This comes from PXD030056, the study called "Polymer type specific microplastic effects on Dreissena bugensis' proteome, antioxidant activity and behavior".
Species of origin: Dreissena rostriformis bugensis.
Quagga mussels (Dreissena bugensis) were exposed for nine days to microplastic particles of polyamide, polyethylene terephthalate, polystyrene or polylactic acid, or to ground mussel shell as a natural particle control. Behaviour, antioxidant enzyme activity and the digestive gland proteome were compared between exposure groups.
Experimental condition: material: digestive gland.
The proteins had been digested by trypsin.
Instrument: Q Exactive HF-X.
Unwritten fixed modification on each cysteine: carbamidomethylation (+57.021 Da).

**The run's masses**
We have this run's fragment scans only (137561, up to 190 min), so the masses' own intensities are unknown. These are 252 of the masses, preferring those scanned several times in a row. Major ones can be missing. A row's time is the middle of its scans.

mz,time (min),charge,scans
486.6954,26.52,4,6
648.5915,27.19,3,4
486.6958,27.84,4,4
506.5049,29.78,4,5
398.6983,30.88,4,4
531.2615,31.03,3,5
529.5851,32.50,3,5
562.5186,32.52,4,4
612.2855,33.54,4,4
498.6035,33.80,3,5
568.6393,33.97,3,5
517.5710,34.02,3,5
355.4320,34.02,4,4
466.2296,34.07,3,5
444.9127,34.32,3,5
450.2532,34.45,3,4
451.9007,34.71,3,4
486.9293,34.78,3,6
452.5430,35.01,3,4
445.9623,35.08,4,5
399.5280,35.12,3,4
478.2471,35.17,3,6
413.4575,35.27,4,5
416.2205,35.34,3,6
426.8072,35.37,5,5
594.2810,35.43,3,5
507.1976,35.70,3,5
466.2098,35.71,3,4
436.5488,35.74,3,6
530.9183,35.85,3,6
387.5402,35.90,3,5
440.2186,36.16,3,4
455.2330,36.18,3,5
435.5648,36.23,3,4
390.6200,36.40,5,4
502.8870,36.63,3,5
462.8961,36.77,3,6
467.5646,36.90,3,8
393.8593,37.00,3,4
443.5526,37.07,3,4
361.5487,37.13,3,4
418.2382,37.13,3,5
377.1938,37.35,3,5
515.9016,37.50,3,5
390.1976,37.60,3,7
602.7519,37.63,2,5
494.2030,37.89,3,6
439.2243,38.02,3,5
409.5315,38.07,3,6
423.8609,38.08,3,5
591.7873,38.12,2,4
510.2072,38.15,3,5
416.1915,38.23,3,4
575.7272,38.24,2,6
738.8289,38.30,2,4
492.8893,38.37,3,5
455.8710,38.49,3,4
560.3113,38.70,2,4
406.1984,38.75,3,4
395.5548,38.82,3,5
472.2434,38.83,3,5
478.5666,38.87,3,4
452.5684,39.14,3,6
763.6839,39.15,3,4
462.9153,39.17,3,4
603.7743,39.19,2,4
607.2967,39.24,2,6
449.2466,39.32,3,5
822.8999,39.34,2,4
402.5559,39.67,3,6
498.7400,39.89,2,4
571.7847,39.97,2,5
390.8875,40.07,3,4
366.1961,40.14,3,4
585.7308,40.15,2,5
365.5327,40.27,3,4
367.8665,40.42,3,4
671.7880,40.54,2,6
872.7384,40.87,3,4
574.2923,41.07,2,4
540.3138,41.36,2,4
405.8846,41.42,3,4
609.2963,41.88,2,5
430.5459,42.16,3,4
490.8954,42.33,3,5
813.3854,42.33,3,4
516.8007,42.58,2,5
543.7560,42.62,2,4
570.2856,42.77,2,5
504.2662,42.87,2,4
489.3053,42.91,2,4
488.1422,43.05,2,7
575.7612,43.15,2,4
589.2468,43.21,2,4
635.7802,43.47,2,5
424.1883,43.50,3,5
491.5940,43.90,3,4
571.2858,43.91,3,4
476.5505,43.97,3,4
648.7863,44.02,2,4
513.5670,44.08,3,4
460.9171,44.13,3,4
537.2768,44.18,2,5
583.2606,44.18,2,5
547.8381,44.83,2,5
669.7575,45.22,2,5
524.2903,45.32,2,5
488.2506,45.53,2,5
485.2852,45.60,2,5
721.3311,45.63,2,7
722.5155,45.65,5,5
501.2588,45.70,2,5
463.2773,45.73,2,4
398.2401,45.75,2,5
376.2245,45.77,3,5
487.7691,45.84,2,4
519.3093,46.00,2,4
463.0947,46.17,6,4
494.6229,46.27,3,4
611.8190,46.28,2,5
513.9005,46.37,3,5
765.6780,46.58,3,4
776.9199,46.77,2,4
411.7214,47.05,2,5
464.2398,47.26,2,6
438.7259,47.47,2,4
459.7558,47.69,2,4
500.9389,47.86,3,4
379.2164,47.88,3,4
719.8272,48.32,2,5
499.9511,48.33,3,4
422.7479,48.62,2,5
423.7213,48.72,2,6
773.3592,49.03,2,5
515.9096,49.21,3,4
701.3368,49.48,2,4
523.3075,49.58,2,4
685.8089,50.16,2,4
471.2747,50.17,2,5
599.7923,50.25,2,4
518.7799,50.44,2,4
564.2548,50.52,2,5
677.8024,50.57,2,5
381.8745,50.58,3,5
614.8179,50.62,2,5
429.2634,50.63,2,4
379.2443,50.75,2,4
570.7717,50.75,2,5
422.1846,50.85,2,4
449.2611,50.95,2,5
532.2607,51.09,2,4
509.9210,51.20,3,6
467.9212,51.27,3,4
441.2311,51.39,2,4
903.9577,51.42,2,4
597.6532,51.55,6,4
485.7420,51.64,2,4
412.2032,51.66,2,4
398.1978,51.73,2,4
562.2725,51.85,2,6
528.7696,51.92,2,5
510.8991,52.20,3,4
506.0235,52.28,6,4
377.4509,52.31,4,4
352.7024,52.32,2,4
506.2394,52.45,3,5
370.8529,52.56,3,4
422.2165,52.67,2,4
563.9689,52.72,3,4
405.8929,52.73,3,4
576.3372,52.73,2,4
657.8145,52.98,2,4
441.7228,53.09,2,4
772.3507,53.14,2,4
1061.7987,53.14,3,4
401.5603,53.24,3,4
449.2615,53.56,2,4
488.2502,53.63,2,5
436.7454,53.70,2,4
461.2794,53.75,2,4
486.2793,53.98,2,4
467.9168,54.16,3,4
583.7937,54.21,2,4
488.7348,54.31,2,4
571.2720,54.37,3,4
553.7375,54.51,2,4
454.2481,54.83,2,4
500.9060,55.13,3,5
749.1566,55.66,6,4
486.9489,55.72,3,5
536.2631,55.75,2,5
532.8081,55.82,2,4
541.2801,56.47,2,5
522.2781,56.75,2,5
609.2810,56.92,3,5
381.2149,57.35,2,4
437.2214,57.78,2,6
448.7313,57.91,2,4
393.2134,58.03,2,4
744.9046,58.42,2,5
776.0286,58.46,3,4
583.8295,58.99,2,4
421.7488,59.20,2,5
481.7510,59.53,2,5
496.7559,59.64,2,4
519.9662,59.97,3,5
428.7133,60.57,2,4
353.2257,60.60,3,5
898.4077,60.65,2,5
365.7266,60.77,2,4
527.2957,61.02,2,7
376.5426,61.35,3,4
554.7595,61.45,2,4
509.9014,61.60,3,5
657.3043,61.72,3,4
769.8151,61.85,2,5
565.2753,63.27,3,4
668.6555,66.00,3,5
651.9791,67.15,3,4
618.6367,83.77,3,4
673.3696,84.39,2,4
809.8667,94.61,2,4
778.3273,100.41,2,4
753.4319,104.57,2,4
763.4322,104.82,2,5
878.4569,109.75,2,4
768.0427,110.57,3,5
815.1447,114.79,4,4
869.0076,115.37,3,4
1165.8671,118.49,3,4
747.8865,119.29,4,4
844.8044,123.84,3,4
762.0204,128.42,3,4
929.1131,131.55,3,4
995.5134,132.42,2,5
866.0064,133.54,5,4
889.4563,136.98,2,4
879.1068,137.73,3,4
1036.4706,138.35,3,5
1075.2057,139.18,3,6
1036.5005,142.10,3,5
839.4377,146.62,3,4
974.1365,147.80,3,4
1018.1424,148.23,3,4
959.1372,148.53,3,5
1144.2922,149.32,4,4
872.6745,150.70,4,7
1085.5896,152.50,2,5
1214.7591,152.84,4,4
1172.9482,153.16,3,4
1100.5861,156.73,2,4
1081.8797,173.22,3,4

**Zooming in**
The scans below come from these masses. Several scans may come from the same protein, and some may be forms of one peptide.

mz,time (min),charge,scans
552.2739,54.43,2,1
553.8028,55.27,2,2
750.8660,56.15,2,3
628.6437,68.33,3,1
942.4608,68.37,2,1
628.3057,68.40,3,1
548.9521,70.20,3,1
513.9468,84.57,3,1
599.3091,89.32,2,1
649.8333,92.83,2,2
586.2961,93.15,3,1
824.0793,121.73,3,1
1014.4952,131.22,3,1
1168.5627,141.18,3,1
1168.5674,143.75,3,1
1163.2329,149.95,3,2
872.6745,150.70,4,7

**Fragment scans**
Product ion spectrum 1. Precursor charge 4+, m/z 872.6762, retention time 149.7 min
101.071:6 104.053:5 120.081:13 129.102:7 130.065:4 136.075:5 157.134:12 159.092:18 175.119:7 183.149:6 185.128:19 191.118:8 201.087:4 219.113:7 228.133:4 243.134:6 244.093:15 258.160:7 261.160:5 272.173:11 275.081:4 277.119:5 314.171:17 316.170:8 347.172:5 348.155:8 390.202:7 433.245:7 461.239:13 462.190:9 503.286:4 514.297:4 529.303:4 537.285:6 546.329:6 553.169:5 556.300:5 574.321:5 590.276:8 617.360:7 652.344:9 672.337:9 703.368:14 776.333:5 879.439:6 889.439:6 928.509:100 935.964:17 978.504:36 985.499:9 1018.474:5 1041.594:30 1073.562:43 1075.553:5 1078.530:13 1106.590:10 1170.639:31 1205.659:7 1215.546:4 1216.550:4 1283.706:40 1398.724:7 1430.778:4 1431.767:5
Fragment assignments:
y6: 652.344
y9: 978.504
y10: 1106.590
y11: 1205.659
y16 2+: 935.964
y17 2+: 985.499
y18 2+: 1078.530
b2: 185.128
b3: 316.170
b7: 776.333
b8: 889.439
b9: 1018.474
y1-H2O: 129.102
b12-H2O: 1215.546
b12-NH3: 1216.550
a2: 157.134
internal LEA: 314.171
internal NCYD: 553.169
immonium Q: 101.071
immonium M: 104.053
immonium F: 120.081
immonium Y: 136.075
immonium W: 159.092
Proposed sequence: ALMMSQNLEAGSVWVNCYDIVKPQTPFGGFK, high, 90%

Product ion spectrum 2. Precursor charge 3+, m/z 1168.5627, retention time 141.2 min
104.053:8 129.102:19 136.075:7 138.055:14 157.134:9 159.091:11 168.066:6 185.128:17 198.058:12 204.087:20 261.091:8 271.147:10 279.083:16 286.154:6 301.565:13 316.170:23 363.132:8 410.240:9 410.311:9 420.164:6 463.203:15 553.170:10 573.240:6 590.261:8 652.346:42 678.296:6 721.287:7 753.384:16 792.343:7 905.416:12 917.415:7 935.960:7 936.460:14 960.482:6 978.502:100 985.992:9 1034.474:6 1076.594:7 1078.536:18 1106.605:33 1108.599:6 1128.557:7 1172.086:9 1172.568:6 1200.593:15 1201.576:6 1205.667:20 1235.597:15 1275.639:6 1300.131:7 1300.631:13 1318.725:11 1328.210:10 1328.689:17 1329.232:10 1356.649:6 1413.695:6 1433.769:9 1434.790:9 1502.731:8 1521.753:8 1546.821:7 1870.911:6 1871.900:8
Against scan 1, this peptide measures about 15.99 Da heavier. The peaks in common include scan 1's b2, b3, y6, y9, y10, y11, y16 2+ and y18 2+. Shifted by that mass: scan 1's b8 to 905.416, b9 to 1034.474.
Fragment assignments:
y6: 652.346
y7: 753.384
y9: 978.502
y10: 1106.605
y11: 1205.667
y13: 1433.769
y16: 1870.911
y16 2+: 935.960
y18 2+: 1078.536
y22 2+: 1235.597
y23 2+: 1300.131
y25 2+: 1413.695
b2: 185.128
b3: 316.170
b4: 463.203
b6: 678.296
b7: 792.343
b8: 905.416
b9: 1034.474
y1-H2O: 129.102
y9-H2O: 960.482
a2: 157.134
internal MM(ox): 279.083
internal VW: 286.154
internal M(ox)SQ: 363.132
internal NCYD: 553.170
immonium M: 104.053
immonium Y: 136.075
immonium W: 159.091
y16 2+ isotope: 936.460
y23 2+ isotope: 1300.631
y16 isotope: 1871.900
Proposed sequence: ALMM(ox)SQNLEAGSVWVNCYDIVKPQTPFGGFK, high, 95%

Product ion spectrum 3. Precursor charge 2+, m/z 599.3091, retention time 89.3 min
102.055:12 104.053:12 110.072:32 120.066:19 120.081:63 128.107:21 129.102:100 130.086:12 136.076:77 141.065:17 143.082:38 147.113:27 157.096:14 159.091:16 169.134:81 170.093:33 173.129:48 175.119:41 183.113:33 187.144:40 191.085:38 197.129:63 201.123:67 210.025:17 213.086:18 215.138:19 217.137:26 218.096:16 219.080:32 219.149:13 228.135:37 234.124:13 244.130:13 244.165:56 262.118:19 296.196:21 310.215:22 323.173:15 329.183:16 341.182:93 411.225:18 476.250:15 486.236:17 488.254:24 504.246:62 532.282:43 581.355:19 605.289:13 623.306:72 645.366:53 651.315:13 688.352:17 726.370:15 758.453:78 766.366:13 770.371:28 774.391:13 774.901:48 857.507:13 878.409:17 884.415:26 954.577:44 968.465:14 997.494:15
Fragment assignments:
y1: 120.066
y3: 411.225
y5: 623.306
y6: 770.371
y7: 884.415
y8: 997.494
b2: 201.123
y1-H2O: 102.055
y5-H2O: 605.289
b2-H2O: 183.113
b3-H2O: 296.196
a2: 173.129
internal TIN: 329.183
internal PDK: 341.182
internal TINF: 476.250
internal FPDK: 488.254
internal PDKY: 504.246
immonium F: 120.081
immonium Y: 136.076
Proposed sequence: VTINFPDKYT, very high, 99%

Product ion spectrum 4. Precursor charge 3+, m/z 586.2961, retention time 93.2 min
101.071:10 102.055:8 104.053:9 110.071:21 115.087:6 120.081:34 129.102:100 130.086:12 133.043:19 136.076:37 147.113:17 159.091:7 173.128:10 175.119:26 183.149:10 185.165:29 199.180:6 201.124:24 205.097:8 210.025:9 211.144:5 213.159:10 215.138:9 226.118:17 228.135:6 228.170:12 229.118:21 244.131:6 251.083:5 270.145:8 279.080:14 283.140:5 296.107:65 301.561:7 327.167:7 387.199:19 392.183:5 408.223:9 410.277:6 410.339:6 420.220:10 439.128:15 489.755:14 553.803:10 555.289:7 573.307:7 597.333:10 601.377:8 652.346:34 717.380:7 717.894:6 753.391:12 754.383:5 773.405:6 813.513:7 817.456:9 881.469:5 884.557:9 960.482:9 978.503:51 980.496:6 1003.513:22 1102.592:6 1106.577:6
Against scan 2, this peptide measures about 1746.80 Da lighter. The peaks in common include that scan's y6, y7 and y9.
Fragment assignments:
y1: 147.113
y4: 408.223
y5: 555.289
y6: 652.346
y7: 753.391
y9: 978.503
y9 2+: 489.755
y10 2+: 553.803
b3: 439.128
y1-H2O: 129.102
y1-NH3: 130.086
a1: 133.043
a2: 296.107
internal PQT: 327.167
internal YDI: 392.183
immonium Q: 101.071
immonium F: 120.081
immonium Y: 136.076
Proposed sequence: CYDIVKPQTPFGGFK, very high, 99%

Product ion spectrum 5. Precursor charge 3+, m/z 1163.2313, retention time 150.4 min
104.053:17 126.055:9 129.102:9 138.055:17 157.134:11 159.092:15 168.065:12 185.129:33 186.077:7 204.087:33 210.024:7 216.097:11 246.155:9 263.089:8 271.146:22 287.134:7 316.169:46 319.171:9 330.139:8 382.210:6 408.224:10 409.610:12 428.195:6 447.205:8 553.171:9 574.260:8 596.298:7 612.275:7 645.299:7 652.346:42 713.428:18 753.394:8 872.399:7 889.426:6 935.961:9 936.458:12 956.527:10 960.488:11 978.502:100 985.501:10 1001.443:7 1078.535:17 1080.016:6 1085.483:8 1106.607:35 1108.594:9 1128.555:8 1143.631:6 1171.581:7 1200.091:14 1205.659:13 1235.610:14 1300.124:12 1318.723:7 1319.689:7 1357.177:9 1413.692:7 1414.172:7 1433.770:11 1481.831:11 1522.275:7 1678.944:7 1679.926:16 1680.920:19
The same neutral mass as scan 1, at another charge. Recurring here: scan 1's b8, y6, y9, y10, y11, y16 2+, y17 2+ and y18 2+.
Fragment assignments:
y4: 408.224
y6: 652.346
y7: 753.394
y9: 978.502
y10: 1106.607
y11: 1205.659
y13: 1433.770
y16 2+: 935.961
y17 2+: 985.501
y18 2+: 1078.535
y20 2+: 1171.581
y21 2+: 1200.091
y22 2+: 1235.610
y23 2+: 1300.124
y25 2+: 1413.692
b2: 185.129
b3: 316.169
b4: 447.205
b8: 889.426
y1-H2O: 129.102
y9-H2O: 960.488
b8-NH3: 872.399
b9-NH3: 1001.443
a2: 157.134
internal SQ: 216.097
internal MM: 263.089
internal SQN: 330.139
internal NCYD: 553.171
immonium M: 104.053
immonium W: 159.092
y16 2+ isotope: 936.458
Proposed sequence: ALMMSQNLEAGSVWVNCYDIVKPQTPFGGFK, very high, 99%

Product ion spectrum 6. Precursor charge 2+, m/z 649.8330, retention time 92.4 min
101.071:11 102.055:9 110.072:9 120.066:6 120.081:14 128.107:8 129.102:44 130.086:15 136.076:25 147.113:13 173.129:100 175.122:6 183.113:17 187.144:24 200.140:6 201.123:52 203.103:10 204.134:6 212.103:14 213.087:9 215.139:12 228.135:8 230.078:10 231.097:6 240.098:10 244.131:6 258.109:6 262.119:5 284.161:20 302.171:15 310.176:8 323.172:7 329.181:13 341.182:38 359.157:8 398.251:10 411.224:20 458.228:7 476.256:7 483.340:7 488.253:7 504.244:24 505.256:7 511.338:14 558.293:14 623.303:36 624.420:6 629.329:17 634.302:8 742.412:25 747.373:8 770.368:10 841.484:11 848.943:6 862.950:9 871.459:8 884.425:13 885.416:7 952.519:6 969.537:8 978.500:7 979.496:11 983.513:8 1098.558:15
Relative to scan 3, the neutral mass is about 101.05 Da heavier. The peaks in common include scan 3's y1, y3, y5 and y6. Shifted by that mass: that scan's b2 to 302.171 (b3 here).
Fragment assignments:
y1: 120.066
y3: 411.224
y5: 623.303
y6: 770.368
b2: 201.123
b3: 302.171
y1-H2O: 102.055
y8-H2O: 979.496
b2-H2O: 183.113
b3-H2O: 284.161
a2: 173.129
internal TIN: 329.181
internal PDK: 341.182
internal FPDK: 488.253
internal PDKY: 504.244
immonium F: 120.081
immonium Y: 136.076
Proposed sequence: TVTINFPDKYT, very high, 99%
Looks chimeric with: VTEQVLAFTYK, charge 2, m/z 649.86; its peaks: y1 147.113, y2 310.176, b4 458.228, y4 558.293, y5 629.329, y6 742.412, y7 841.484, y8 969.537

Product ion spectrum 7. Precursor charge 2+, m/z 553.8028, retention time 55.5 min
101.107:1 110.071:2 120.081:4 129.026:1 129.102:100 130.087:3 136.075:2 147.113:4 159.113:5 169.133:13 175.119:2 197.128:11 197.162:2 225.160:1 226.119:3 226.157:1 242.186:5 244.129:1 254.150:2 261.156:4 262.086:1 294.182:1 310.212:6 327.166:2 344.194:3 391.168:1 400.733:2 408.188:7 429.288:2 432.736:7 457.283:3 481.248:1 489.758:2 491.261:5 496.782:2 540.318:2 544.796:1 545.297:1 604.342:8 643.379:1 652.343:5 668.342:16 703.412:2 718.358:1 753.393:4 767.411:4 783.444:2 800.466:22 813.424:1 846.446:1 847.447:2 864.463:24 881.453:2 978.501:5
Relative to scan 4, the neutral mass is about 650.28 Da lighter. Recurring here: that scan's y1, y6, y7, y9 and y9 2+.
Fragment assignments:
y1: 147.113
y2: 294.182
y6: 652.343
y7: 753.393
y8: 881.453
y9: 978.501
y9 2+: 489.758
b2: 226.157
b8: 813.424
y1-H2O: 129.102
y1-NH3: 130.087
y9-NH3 2+: 481.248
a1: 101.107
precursor-H2O 2+: 544.796
precursor-NH3 2+: 545.297
immonium F: 120.081
Proposed sequence: KPQTPFGGFK, high, 90%

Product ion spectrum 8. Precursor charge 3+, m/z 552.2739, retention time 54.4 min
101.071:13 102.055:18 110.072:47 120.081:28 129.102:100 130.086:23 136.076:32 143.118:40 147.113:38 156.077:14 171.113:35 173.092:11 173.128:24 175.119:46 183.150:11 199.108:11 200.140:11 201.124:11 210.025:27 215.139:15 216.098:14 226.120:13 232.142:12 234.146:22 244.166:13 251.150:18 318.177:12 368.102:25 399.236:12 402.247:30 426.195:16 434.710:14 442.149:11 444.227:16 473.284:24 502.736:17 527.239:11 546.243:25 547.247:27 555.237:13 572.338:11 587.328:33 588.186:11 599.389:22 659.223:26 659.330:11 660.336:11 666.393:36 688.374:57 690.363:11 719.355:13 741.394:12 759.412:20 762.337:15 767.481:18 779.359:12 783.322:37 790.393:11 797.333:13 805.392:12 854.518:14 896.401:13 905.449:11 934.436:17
Fragment assignments:
y1: 175.119
y4: 402.247
y5: 473.284
y6: 587.328
y7: 688.374
y8: 759.412
b4: 442.149
b5: 555.237
b8: 783.322
b9: 896.401
y8-H2O: 741.394
y16-H2O 2+: 790.393
a5: 527.239
immonium H: 110.072
Proposed sequence: GSCHIGGNLATNAGGIR, very high, 99%

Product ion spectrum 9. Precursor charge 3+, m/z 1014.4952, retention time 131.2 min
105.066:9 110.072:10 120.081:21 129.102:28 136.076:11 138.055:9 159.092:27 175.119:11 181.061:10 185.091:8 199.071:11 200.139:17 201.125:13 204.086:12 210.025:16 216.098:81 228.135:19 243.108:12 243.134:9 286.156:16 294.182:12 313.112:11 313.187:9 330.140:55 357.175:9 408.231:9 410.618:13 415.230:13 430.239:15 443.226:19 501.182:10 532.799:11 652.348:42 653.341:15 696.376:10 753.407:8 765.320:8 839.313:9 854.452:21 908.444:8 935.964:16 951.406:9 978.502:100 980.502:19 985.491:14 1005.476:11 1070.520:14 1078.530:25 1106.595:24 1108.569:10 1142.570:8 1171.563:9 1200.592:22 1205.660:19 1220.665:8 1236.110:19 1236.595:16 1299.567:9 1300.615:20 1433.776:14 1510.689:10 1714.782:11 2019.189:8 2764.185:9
Compared with scan 5, this peptide measures about 446.21 Da lighter. The peaks in common include scan 5's y7, y9, y10, y11, y13, y16 2+, y17 2+ and y18 2+. Moved by the same mass: that scan's b8 to 443.226 (b4 here).
Fragment assignments:
y2: 294.182
y4: 408.231
y6: 652.348
y7: 753.407
y9: 978.502
y10: 1106.595
y11: 1205.660
y13: 1433.776
y16 2+: 935.964
y17 2+: 985.491
y18 2+: 1078.530
b2: 216.098
b3: 330.140
b4: 443.226
b11: 1171.563
y1-H2O: 129.102
b2-NH3: 199.071
b3-NH3: 313.112
a4: 415.230
internal NL-CO: 200.139
internal NL: 228.135
internal QN: 243.108
internal LE: 243.134
internal VW: 286.156
internal NLE: 357.175
immonium F: 120.081
immonium Y: 136.076
immonium W: 159.092
Proposed sequence: SQNLEAGSVWVNCYDIVKPQTPFGGFK, very high, 99%

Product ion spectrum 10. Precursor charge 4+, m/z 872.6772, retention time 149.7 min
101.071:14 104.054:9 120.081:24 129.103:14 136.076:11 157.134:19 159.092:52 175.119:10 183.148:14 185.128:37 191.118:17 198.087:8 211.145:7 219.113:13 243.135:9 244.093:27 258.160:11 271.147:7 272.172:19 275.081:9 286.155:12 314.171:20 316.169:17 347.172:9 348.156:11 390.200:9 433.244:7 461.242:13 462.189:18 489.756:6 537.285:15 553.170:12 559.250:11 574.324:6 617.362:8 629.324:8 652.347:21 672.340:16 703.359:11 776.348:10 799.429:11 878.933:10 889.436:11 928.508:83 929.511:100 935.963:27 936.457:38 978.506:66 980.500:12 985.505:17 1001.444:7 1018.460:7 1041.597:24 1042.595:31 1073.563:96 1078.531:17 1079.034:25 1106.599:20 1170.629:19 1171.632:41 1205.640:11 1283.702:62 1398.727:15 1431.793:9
The same precursor as scan 1 and at about the same time. The peaks in common include that scan's b8, b9, y6, y9, y10, y16 2+, y17 2+ and y18 2+.
Fragment assignments:
y6: 652.347
y9: 978.506
y9 2+: 489.756
y10: 1106.599
y15 2+: 878.933
y16 2+: 935.963
y17 2+: 985.505
y18 2+: 1078.531
b2: 185.128
b3: 316.169
b7: 776.348
b8: 889.436
b9: 1018.460
y1-H2O: 129.103
b9-NH3: 1001.444
a2: 157.134
internal LEA: 314.171
internal NCYD: 553.170
immonium Q: 101.071
immonium M: 104.054
immonium F: 120.081
immonium Y: 136.076
immonium W: 159.092
y16 2+ isotope: 936.457
y18 2+ isotope: 1079.034
Proposed sequence: ALMMSQNLEAGSVWVNCYDIVKPQTPFGGFK, high, 90%

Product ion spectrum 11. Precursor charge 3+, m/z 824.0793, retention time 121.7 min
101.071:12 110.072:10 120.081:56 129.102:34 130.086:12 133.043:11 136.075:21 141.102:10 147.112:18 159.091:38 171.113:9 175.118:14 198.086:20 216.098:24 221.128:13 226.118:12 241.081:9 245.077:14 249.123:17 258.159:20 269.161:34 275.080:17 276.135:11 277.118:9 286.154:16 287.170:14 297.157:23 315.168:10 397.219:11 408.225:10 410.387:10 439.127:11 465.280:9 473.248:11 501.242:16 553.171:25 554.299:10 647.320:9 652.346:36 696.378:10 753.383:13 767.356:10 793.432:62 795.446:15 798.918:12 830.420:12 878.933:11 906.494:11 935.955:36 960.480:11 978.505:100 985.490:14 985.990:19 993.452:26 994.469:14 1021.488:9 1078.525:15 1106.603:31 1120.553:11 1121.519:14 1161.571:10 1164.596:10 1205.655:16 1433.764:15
Against scan 9, this peptide measures about 571.25 Da lighter. Shared peaks include that scan's y6, y9, y10, y11, y13, y16 2+, y17 2+ and y18 2+.
Fragment assignments:
y1: 147.112
y4: 408.225
y6: 652.346
y7: 753.383
y9: 978.505
y10: 1106.603
y11: 1205.655
y13: 1433.764
y14 2+: 798.918
y15 2+: 878.933
y16 2+: 935.955
y17 2+: 985.490
y18 2+: 1078.525
b3: 216.098
b4: 315.168
b5: 501.242
y1-H2O: 129.102
y1-NH3: 130.086
y9-H2O: 960.480
b3-H2O: 198.086
b4-H2O: 297.157
a2: 101.071
a4: 287.170
a5: 473.248
internal PQ: 226.118
internal VW-CO: 258.159
internal NC: 275.080
internal VW: 286.154
internal CYD: 439.127
internal NCYD: 553.171
immonium F: 120.081
immonium C(cam): 133.043
immonium Y: 136.075
immonium W: 159.091
y17 2+ isotope: 985.990
Proposed sequence: AGSVWVNCYDIVKPQTPFGGFK, very high, 99%

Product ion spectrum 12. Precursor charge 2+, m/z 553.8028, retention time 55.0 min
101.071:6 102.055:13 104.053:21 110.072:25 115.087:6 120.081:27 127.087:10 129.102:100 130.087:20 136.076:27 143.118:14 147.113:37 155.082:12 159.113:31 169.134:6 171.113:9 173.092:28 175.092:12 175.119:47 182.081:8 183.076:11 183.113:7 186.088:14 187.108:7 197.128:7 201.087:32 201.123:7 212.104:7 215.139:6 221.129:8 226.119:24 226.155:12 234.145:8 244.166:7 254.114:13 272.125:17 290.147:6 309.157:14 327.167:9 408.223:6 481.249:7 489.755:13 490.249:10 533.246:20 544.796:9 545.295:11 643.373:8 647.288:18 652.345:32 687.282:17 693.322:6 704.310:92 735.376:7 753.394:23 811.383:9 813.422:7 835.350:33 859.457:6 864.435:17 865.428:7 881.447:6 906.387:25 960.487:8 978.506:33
The same precursor as scan 7 and at about the same time. The peaks in common include scan 7's b2, b8, y1, y6, y7, y8, y9 and y9 2+.
Fragment assignments:
y1: 147.113
y4: 408.223
y6: 652.345
y7: 753.394
y8: 881.447
y9: 978.506
y9 2+: 489.755
b2: 226.155
b8: 813.422
b9: 960.487
y1-H2O: 129.102
y1-NH3: 130.087
y7-H2O: 735.376
y8-NH3: 864.435
y9-NH3 2+: 481.249
precursor-H2O 2+: 544.796
precursor-NH3 2+: 545.295
internal PQT-H2O: 309.157
internal PQT: 327.167
immonium Q: 101.071
immonium F: 120.081
Proposed sequence: KPQTPFGGFK, very high, 99%

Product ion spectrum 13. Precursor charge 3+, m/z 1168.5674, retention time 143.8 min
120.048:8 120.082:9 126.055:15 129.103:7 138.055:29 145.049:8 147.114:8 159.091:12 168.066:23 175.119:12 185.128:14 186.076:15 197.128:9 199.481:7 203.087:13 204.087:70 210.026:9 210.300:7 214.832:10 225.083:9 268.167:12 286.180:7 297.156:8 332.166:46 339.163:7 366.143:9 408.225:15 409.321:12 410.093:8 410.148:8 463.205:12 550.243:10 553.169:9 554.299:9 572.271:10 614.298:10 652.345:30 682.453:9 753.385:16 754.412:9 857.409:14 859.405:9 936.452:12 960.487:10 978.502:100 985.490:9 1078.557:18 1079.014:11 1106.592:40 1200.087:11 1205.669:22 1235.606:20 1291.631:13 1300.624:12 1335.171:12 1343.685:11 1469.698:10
Same precursor as scan 2, but 3 min later. A modification may sit on another residue here, which would move the fragments between the two sites. Recurring here: that scan's b4, y6, y7, y9, y10, y11, y18 2+ and y22 2+.
Fragment assignments:
y1: 147.114
y4: 408.225
y6: 652.345
y7: 753.385
y9: 978.502
y10: 1106.592
y11: 1205.669
y17 2+: 985.490
y18 2+: 1078.557
y21 2+: 1200.087
y22 2+: 1235.606
b2: 185.128
b3: 332.166
b4: 463.205
b5: 550.243
y1-H2O: 129.103
y9-H2O: 960.487
y23-NH3 2+: 1291.631
b3-CH4SO: 268.167
b6-CH4SO: 614.298
internal NCYD: 553.169
immonium F: 120.082
immonium W: 159.091
Proposed sequence: ALM(ox)MSQNLEAGSVWVNCYDIVKPQTPFGGFK, high, 90%; ALMM(ox)SQNLEAGSVWVNCYDIVKPQTPFGGFK, very low, 5%
The doubt is over which residue is modified.

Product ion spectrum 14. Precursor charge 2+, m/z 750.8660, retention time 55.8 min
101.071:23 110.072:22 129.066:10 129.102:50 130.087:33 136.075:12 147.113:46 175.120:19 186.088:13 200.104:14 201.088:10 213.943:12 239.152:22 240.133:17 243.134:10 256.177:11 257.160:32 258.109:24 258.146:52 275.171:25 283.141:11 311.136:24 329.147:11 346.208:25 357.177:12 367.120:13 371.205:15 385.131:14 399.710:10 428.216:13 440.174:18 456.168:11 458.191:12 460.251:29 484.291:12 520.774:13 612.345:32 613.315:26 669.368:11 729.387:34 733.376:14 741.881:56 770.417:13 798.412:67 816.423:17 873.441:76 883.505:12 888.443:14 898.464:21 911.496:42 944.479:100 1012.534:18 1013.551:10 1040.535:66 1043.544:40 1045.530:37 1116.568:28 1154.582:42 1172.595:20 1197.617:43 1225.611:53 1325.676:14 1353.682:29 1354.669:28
Fragment assignments:
y1: 175.120
y7: 729.387
y8: 816.423
y9: 873.441
y10: 944.479
y11: 1043.544
y12: 1172.595
b2: 201.088
b3: 258.109
b4: 329.147
b5: 458.191
y8-H2O: 798.412
y8-H2O 2+: 399.710
y9-H2O 2+: 428.216
y12-H2O: 1154.582
y13-H2O: 1225.611
y13-H2O 2+: 613.315
y15-H2O: 1353.682
y15-NH3: 1354.669
b4-H2O: 311.136
b5-H2O: 440.174
internal AG-CO: 101.071
internal AG: 129.066
internal AGA: 200.104
internal VAS-H2O: 240.133
internal VAS: 258.146
internal GAEV: 357.177
Proposed sequence: EAGAEVAGSPAEVASR, very high, 99%

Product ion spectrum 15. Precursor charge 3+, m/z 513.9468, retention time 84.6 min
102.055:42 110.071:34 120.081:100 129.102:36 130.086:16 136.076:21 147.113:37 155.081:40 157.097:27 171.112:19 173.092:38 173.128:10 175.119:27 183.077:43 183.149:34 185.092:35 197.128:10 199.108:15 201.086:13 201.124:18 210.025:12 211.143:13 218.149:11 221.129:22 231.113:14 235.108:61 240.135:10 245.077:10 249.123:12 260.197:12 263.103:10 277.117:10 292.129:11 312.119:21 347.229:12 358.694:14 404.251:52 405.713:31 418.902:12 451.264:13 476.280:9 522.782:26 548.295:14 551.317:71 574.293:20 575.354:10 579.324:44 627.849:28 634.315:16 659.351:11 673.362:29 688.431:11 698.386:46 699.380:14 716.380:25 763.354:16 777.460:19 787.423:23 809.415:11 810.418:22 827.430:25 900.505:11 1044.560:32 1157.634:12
Fragment assignments:
y1: 175.119
y3: 451.264
y4: 579.324
y5: 716.380
y5 2+: 358.694
y6: 787.423
y7: 900.505
y9: 1044.560
y9 2+: 522.782
y10: 1157.634
y11 2+: 627.849
y11 3+: 418.902
b2: 185.092
a2: 157.097
immonium H: 110.071
immonium Y: 136.076
Proposed sequence: SPTPLGSLAHQIYR, very high, 99%

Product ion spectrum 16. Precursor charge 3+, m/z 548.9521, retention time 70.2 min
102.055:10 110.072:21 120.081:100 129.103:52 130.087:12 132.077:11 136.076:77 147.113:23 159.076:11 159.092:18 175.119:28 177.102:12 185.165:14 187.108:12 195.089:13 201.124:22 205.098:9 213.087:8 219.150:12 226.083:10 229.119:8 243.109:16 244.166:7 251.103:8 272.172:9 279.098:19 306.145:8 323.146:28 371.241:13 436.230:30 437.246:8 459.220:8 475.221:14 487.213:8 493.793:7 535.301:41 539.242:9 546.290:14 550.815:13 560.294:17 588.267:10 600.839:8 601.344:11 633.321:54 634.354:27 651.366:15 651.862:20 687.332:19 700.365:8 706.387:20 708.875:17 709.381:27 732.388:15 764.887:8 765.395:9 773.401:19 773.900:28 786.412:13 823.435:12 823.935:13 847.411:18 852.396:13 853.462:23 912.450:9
Fragment assignments:
y1: 147.113
y5: 546.290
y6: 633.321
y7: 732.388
y8: 847.411
b2: 195.089
b3: 323.146
b4: 436.230
b5: 535.301
b6: 634.354
b8: 912.450
y1-H2O: 129.103
y1-NH3: 130.087
immonium H: 110.072
immonium Y: 136.076
Proposed sequence: GHQLVVYDVSADNVK selected as M+1, very high, 99%

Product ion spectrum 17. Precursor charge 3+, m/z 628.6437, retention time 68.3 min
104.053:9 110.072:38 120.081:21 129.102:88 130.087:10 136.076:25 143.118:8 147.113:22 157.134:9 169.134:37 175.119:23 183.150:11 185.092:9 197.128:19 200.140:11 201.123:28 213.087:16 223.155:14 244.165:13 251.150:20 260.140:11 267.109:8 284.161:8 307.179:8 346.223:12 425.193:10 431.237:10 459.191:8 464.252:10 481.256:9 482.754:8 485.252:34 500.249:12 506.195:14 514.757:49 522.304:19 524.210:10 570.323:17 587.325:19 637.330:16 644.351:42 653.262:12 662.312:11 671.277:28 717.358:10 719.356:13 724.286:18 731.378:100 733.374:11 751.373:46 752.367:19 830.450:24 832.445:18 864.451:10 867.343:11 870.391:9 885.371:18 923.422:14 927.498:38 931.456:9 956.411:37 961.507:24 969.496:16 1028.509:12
Fragment assignments:
y1: 175.119
y4: 431.237
y6: 587.325
y7: 644.351
y8: 731.378
y9: 830.450
y10: 927.498
y10 2+: 464.252
b2: 267.109
b5: 524.210
b6: 671.277
b8: 885.371
b9: 956.411
b5-H2O: 506.195
b6-H2O: 653.262
internal PVS: 284.161
immonium H: 110.072
immonium F: 120.081
Proposed sequence: Q(deam)HGAEFVDAPVSGGVNAAR selected as M+1, high, 90%

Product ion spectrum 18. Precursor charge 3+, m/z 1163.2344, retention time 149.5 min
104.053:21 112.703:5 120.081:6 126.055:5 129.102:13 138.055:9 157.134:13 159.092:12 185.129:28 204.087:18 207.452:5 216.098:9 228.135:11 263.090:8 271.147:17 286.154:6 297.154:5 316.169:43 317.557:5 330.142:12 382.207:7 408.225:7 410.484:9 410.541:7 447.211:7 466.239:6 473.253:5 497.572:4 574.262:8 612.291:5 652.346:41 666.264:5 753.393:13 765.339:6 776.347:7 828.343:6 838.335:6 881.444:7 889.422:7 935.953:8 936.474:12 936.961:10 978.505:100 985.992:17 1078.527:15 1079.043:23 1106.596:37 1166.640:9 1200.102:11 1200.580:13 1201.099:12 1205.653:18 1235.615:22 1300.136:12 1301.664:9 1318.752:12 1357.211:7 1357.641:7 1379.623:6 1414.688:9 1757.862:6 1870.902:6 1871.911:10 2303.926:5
Same neutral mass as scan 10, in a different charge state and at about the same time. Recurring here: that scan's b3, b7, b8, y6, y9, y10, y16 2+ and y18 2+.
Fragment assignments:
y4: 408.225
y6: 652.346
y7: 753.393
y8: 881.444
y9: 978.505
y10: 1106.596
y11: 1205.653
y12: 1318.752
y16: 1870.902
y16 2+: 935.953
y18 2+: 1078.527
y21 2+: 1200.102
y22 2+: 1235.615
y23 2+: 1300.136
b2: 185.129
b3: 316.169
b4: 447.211
b7: 776.347
b8: 889.422
y1-H2O: 129.102
a2: 157.134
internal SQ: 216.098
internal NL: 228.135
internal MM: 263.090
internal VW: 286.154
internal SQN: 330.142
immonium M: 104.053
immonium F: 120.081
immonium W: 159.092
y16 isotope: 1871.911
Proposed sequence: ALMMSQNLEAGSVWVNCYDIVKPQTPFGGFK, very high, 99%

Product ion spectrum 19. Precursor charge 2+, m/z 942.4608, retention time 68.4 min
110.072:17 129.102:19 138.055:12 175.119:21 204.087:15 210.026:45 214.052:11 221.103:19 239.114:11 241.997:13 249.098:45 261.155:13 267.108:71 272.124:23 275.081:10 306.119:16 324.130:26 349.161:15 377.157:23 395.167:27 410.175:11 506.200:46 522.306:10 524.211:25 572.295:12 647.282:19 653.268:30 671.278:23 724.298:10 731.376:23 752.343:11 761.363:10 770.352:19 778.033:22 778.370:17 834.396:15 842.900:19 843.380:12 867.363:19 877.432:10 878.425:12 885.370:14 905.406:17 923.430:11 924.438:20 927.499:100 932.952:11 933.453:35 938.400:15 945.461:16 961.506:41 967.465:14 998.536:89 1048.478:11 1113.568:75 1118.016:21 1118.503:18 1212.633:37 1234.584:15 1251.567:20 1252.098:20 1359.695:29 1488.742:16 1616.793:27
Fragment assignments:
y1: 175.119
y8: 731.376
y10: 927.499
y11: 998.536
y12: 1113.568
y13: 1212.633
y14: 1359.695
y15: 1488.742
y17: 1616.793
y18 2+: 877.432
b2: 267.108
b3: 324.130
b4: 395.167
b5: 524.211
b6: 671.278
b7: 770.352
b8: 885.370
b2-H2O: 249.098
b3-H2O: 306.119
b4-H2O: 377.157
b5-H2O: 506.200
b6-H2O: 653.268
b8-H2O: 867.363
b9-H2O: 938.400
a2: 239.114
precursor-H2O 2+: 932.952
immonium H: 110.072
precursor-H2O 2+ isotope: 933.453
Proposed sequence: Q(deam)HGAEFVDAPVSGGVNAAR selected as M+1, high, 90%

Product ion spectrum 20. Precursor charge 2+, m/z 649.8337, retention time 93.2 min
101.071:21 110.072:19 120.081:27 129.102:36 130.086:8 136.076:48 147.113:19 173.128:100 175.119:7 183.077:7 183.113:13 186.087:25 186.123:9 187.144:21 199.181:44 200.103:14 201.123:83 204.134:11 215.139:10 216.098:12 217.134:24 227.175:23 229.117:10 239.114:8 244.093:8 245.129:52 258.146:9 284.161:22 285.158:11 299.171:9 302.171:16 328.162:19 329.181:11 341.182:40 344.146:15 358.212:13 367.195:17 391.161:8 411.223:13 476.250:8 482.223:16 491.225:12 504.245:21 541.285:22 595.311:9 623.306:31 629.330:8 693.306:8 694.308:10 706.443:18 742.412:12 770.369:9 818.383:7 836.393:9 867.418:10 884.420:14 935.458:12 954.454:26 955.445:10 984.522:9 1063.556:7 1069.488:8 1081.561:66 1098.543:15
The same precursor as scan 6. Shared peaks include that scan's b2, b3, y3, y5 and y6.
Fragment assignments:
y3: 411.223
y5: 623.306
y6: 770.369
y7: 884.420
y9: 1098.543
b2: 201.123
b3: 302.171
b2-H2O: 183.113
b3-H2O: 284.161
a2: 173.128
internal TIN: 329.181
internal PDK: 341.182
internal TINF: 476.250
internal PDKY: 504.245
immonium F: 120.081
immonium Y: 136.076
Proposed sequence: TVTINFPDKYT, very high, 99%

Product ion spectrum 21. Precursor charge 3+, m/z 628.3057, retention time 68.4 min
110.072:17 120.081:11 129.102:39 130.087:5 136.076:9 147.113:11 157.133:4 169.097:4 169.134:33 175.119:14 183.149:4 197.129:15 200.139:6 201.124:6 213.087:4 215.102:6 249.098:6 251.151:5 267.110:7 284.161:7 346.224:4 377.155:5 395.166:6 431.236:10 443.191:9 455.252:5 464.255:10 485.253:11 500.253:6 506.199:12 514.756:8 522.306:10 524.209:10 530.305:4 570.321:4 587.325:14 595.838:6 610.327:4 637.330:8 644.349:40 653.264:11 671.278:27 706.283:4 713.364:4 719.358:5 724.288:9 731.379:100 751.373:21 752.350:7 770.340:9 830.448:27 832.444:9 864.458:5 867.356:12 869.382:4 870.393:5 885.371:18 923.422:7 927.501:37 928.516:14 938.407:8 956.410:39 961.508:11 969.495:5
Fragment assignments:
y1: 175.119
y4: 431.236
y5: 530.305
y6: 587.325
y7: 644.349
y8: 731.379
y9: 830.448
y10: 927.501
y10 2+: 464.255
b2: 267.110
b4: 395.166
b5: 524.209
b6: 671.278
b7: 770.340
b8: 885.371
b8 2+: 443.191
b9: 956.410
y8-H2O: 713.364
y10-H2O 2+: 455.252
b2-H2O: 249.098
b4-H2O: 377.155
b5-H2O: 506.199
b6-H2O: 653.264
b8-H2O: 867.356
b9-H2O: 938.407
internal AP: 169.097
internal PV-CO: 169.134
internal PV: 197.129
internal VD: 215.102
internal PVS: 284.161
immonium H: 110.072
immonium F: 120.081
Proposed sequence: Q(deam)HGAEFVDAPVSGGVNAAR, very high, 99%

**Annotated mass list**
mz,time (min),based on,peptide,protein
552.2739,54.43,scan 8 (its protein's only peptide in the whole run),GSCHIGGNLATNAGGIR,"D-2-hydroxyglutarate dehydrogenase, mitochondrial (A0A9D4EG33) (rests on one peptide)"
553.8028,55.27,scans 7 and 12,KPQTPFGGFK,Omega-crystallin (A0A9D4G6D6)
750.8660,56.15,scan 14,EAGAEVAGSPAEVASR,3-hydroxyisobutyrate dehydrogenase (A0A9D4EAB0)
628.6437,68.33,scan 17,Q(deam)HGAEFVDAPVSGGVNAAR selected as M+1,3-hydroxyisobutyrate dehydrogenase (A0A9D4EAB0)
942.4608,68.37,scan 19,Q(deam)HGAEFVDAPVSGGVNAAR selected as M+1,3-hydroxyisobutyrate dehydrogenase (A0A9D4EAB0)
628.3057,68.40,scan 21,Q(deam)HGAEFVDAPVSGGVNAAR,3-hydroxyisobutyrate dehydrogenase (A0A9D4EAB0)
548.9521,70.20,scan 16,GHQLVVYDVSADNVK selected as M+1,3-hydroxyisobutyrate dehydrogenase (A0A9D4EAB0)
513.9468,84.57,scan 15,SPTPLGSLAHQIYR,3-hydroxyisobutyrate dehydrogenase (A0A9D4EAB0)
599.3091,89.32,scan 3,VTINFPDKYT,Omega-crystallin (A0A9D4G6D6)
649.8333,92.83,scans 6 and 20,TVTINFPDKYT,Omega-crystallin (A0A9D4G6D6)
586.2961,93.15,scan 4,CYDIVKPQTPFGGFK,Omega-crystallin (A0A9D4G6D6)
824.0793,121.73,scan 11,AGSVWVNCYDIVKPQTPFGGFK,Omega-crystallin (A0A9D4G6D6)
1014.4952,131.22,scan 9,SQNLEAGSVWVNCYDIVKPQTPFGGFK,Omega-crystallin (A0A9D4G6D6)
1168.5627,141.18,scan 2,ALMM(ox)SQNLEAGSVWVNCYDIVKPQTPFGGFK,Omega-crystallin (A0A9D4G6D6)
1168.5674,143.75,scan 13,ALM(ox)MSQNLEAGSVWVNCYDIVKPQTPFGGFK (site uncertain),Omega-crystallin (A0A9D4G6D6)
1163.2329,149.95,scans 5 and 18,ALMMSQNLEAGSVWVNCYDIVKPQTPFGGFK,Omega-crystallin (A0A9D4G6D6)
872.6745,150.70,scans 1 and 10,ALMMSQNLEAGSVWVNCYDIVKPQTPFGGFK,Omega-crystallin (A0A9D4G6D6)

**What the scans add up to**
- Scans 1, 2, 3, 4, 5, 6, 7, 9, 10, 11, 12, 13, 18 and 20: 7 peptides of Omega-crystallin (DPMN_137936, A0A9D4G6D6, Dreissena polymorpha). These scans cover residues 431-461 and 482-492 of its 492 residues.
- Scans 14, 15, 16, 17, 19 and 21: 4 peptides of 3-hydroxyisobutyrate dehydrogenase (DPMN_176093, A0A9D4EAB0, Dreissena polymorpha). These scans cover residues 57-71, 75-90, 144-162 and 293-306 of its 333 residues.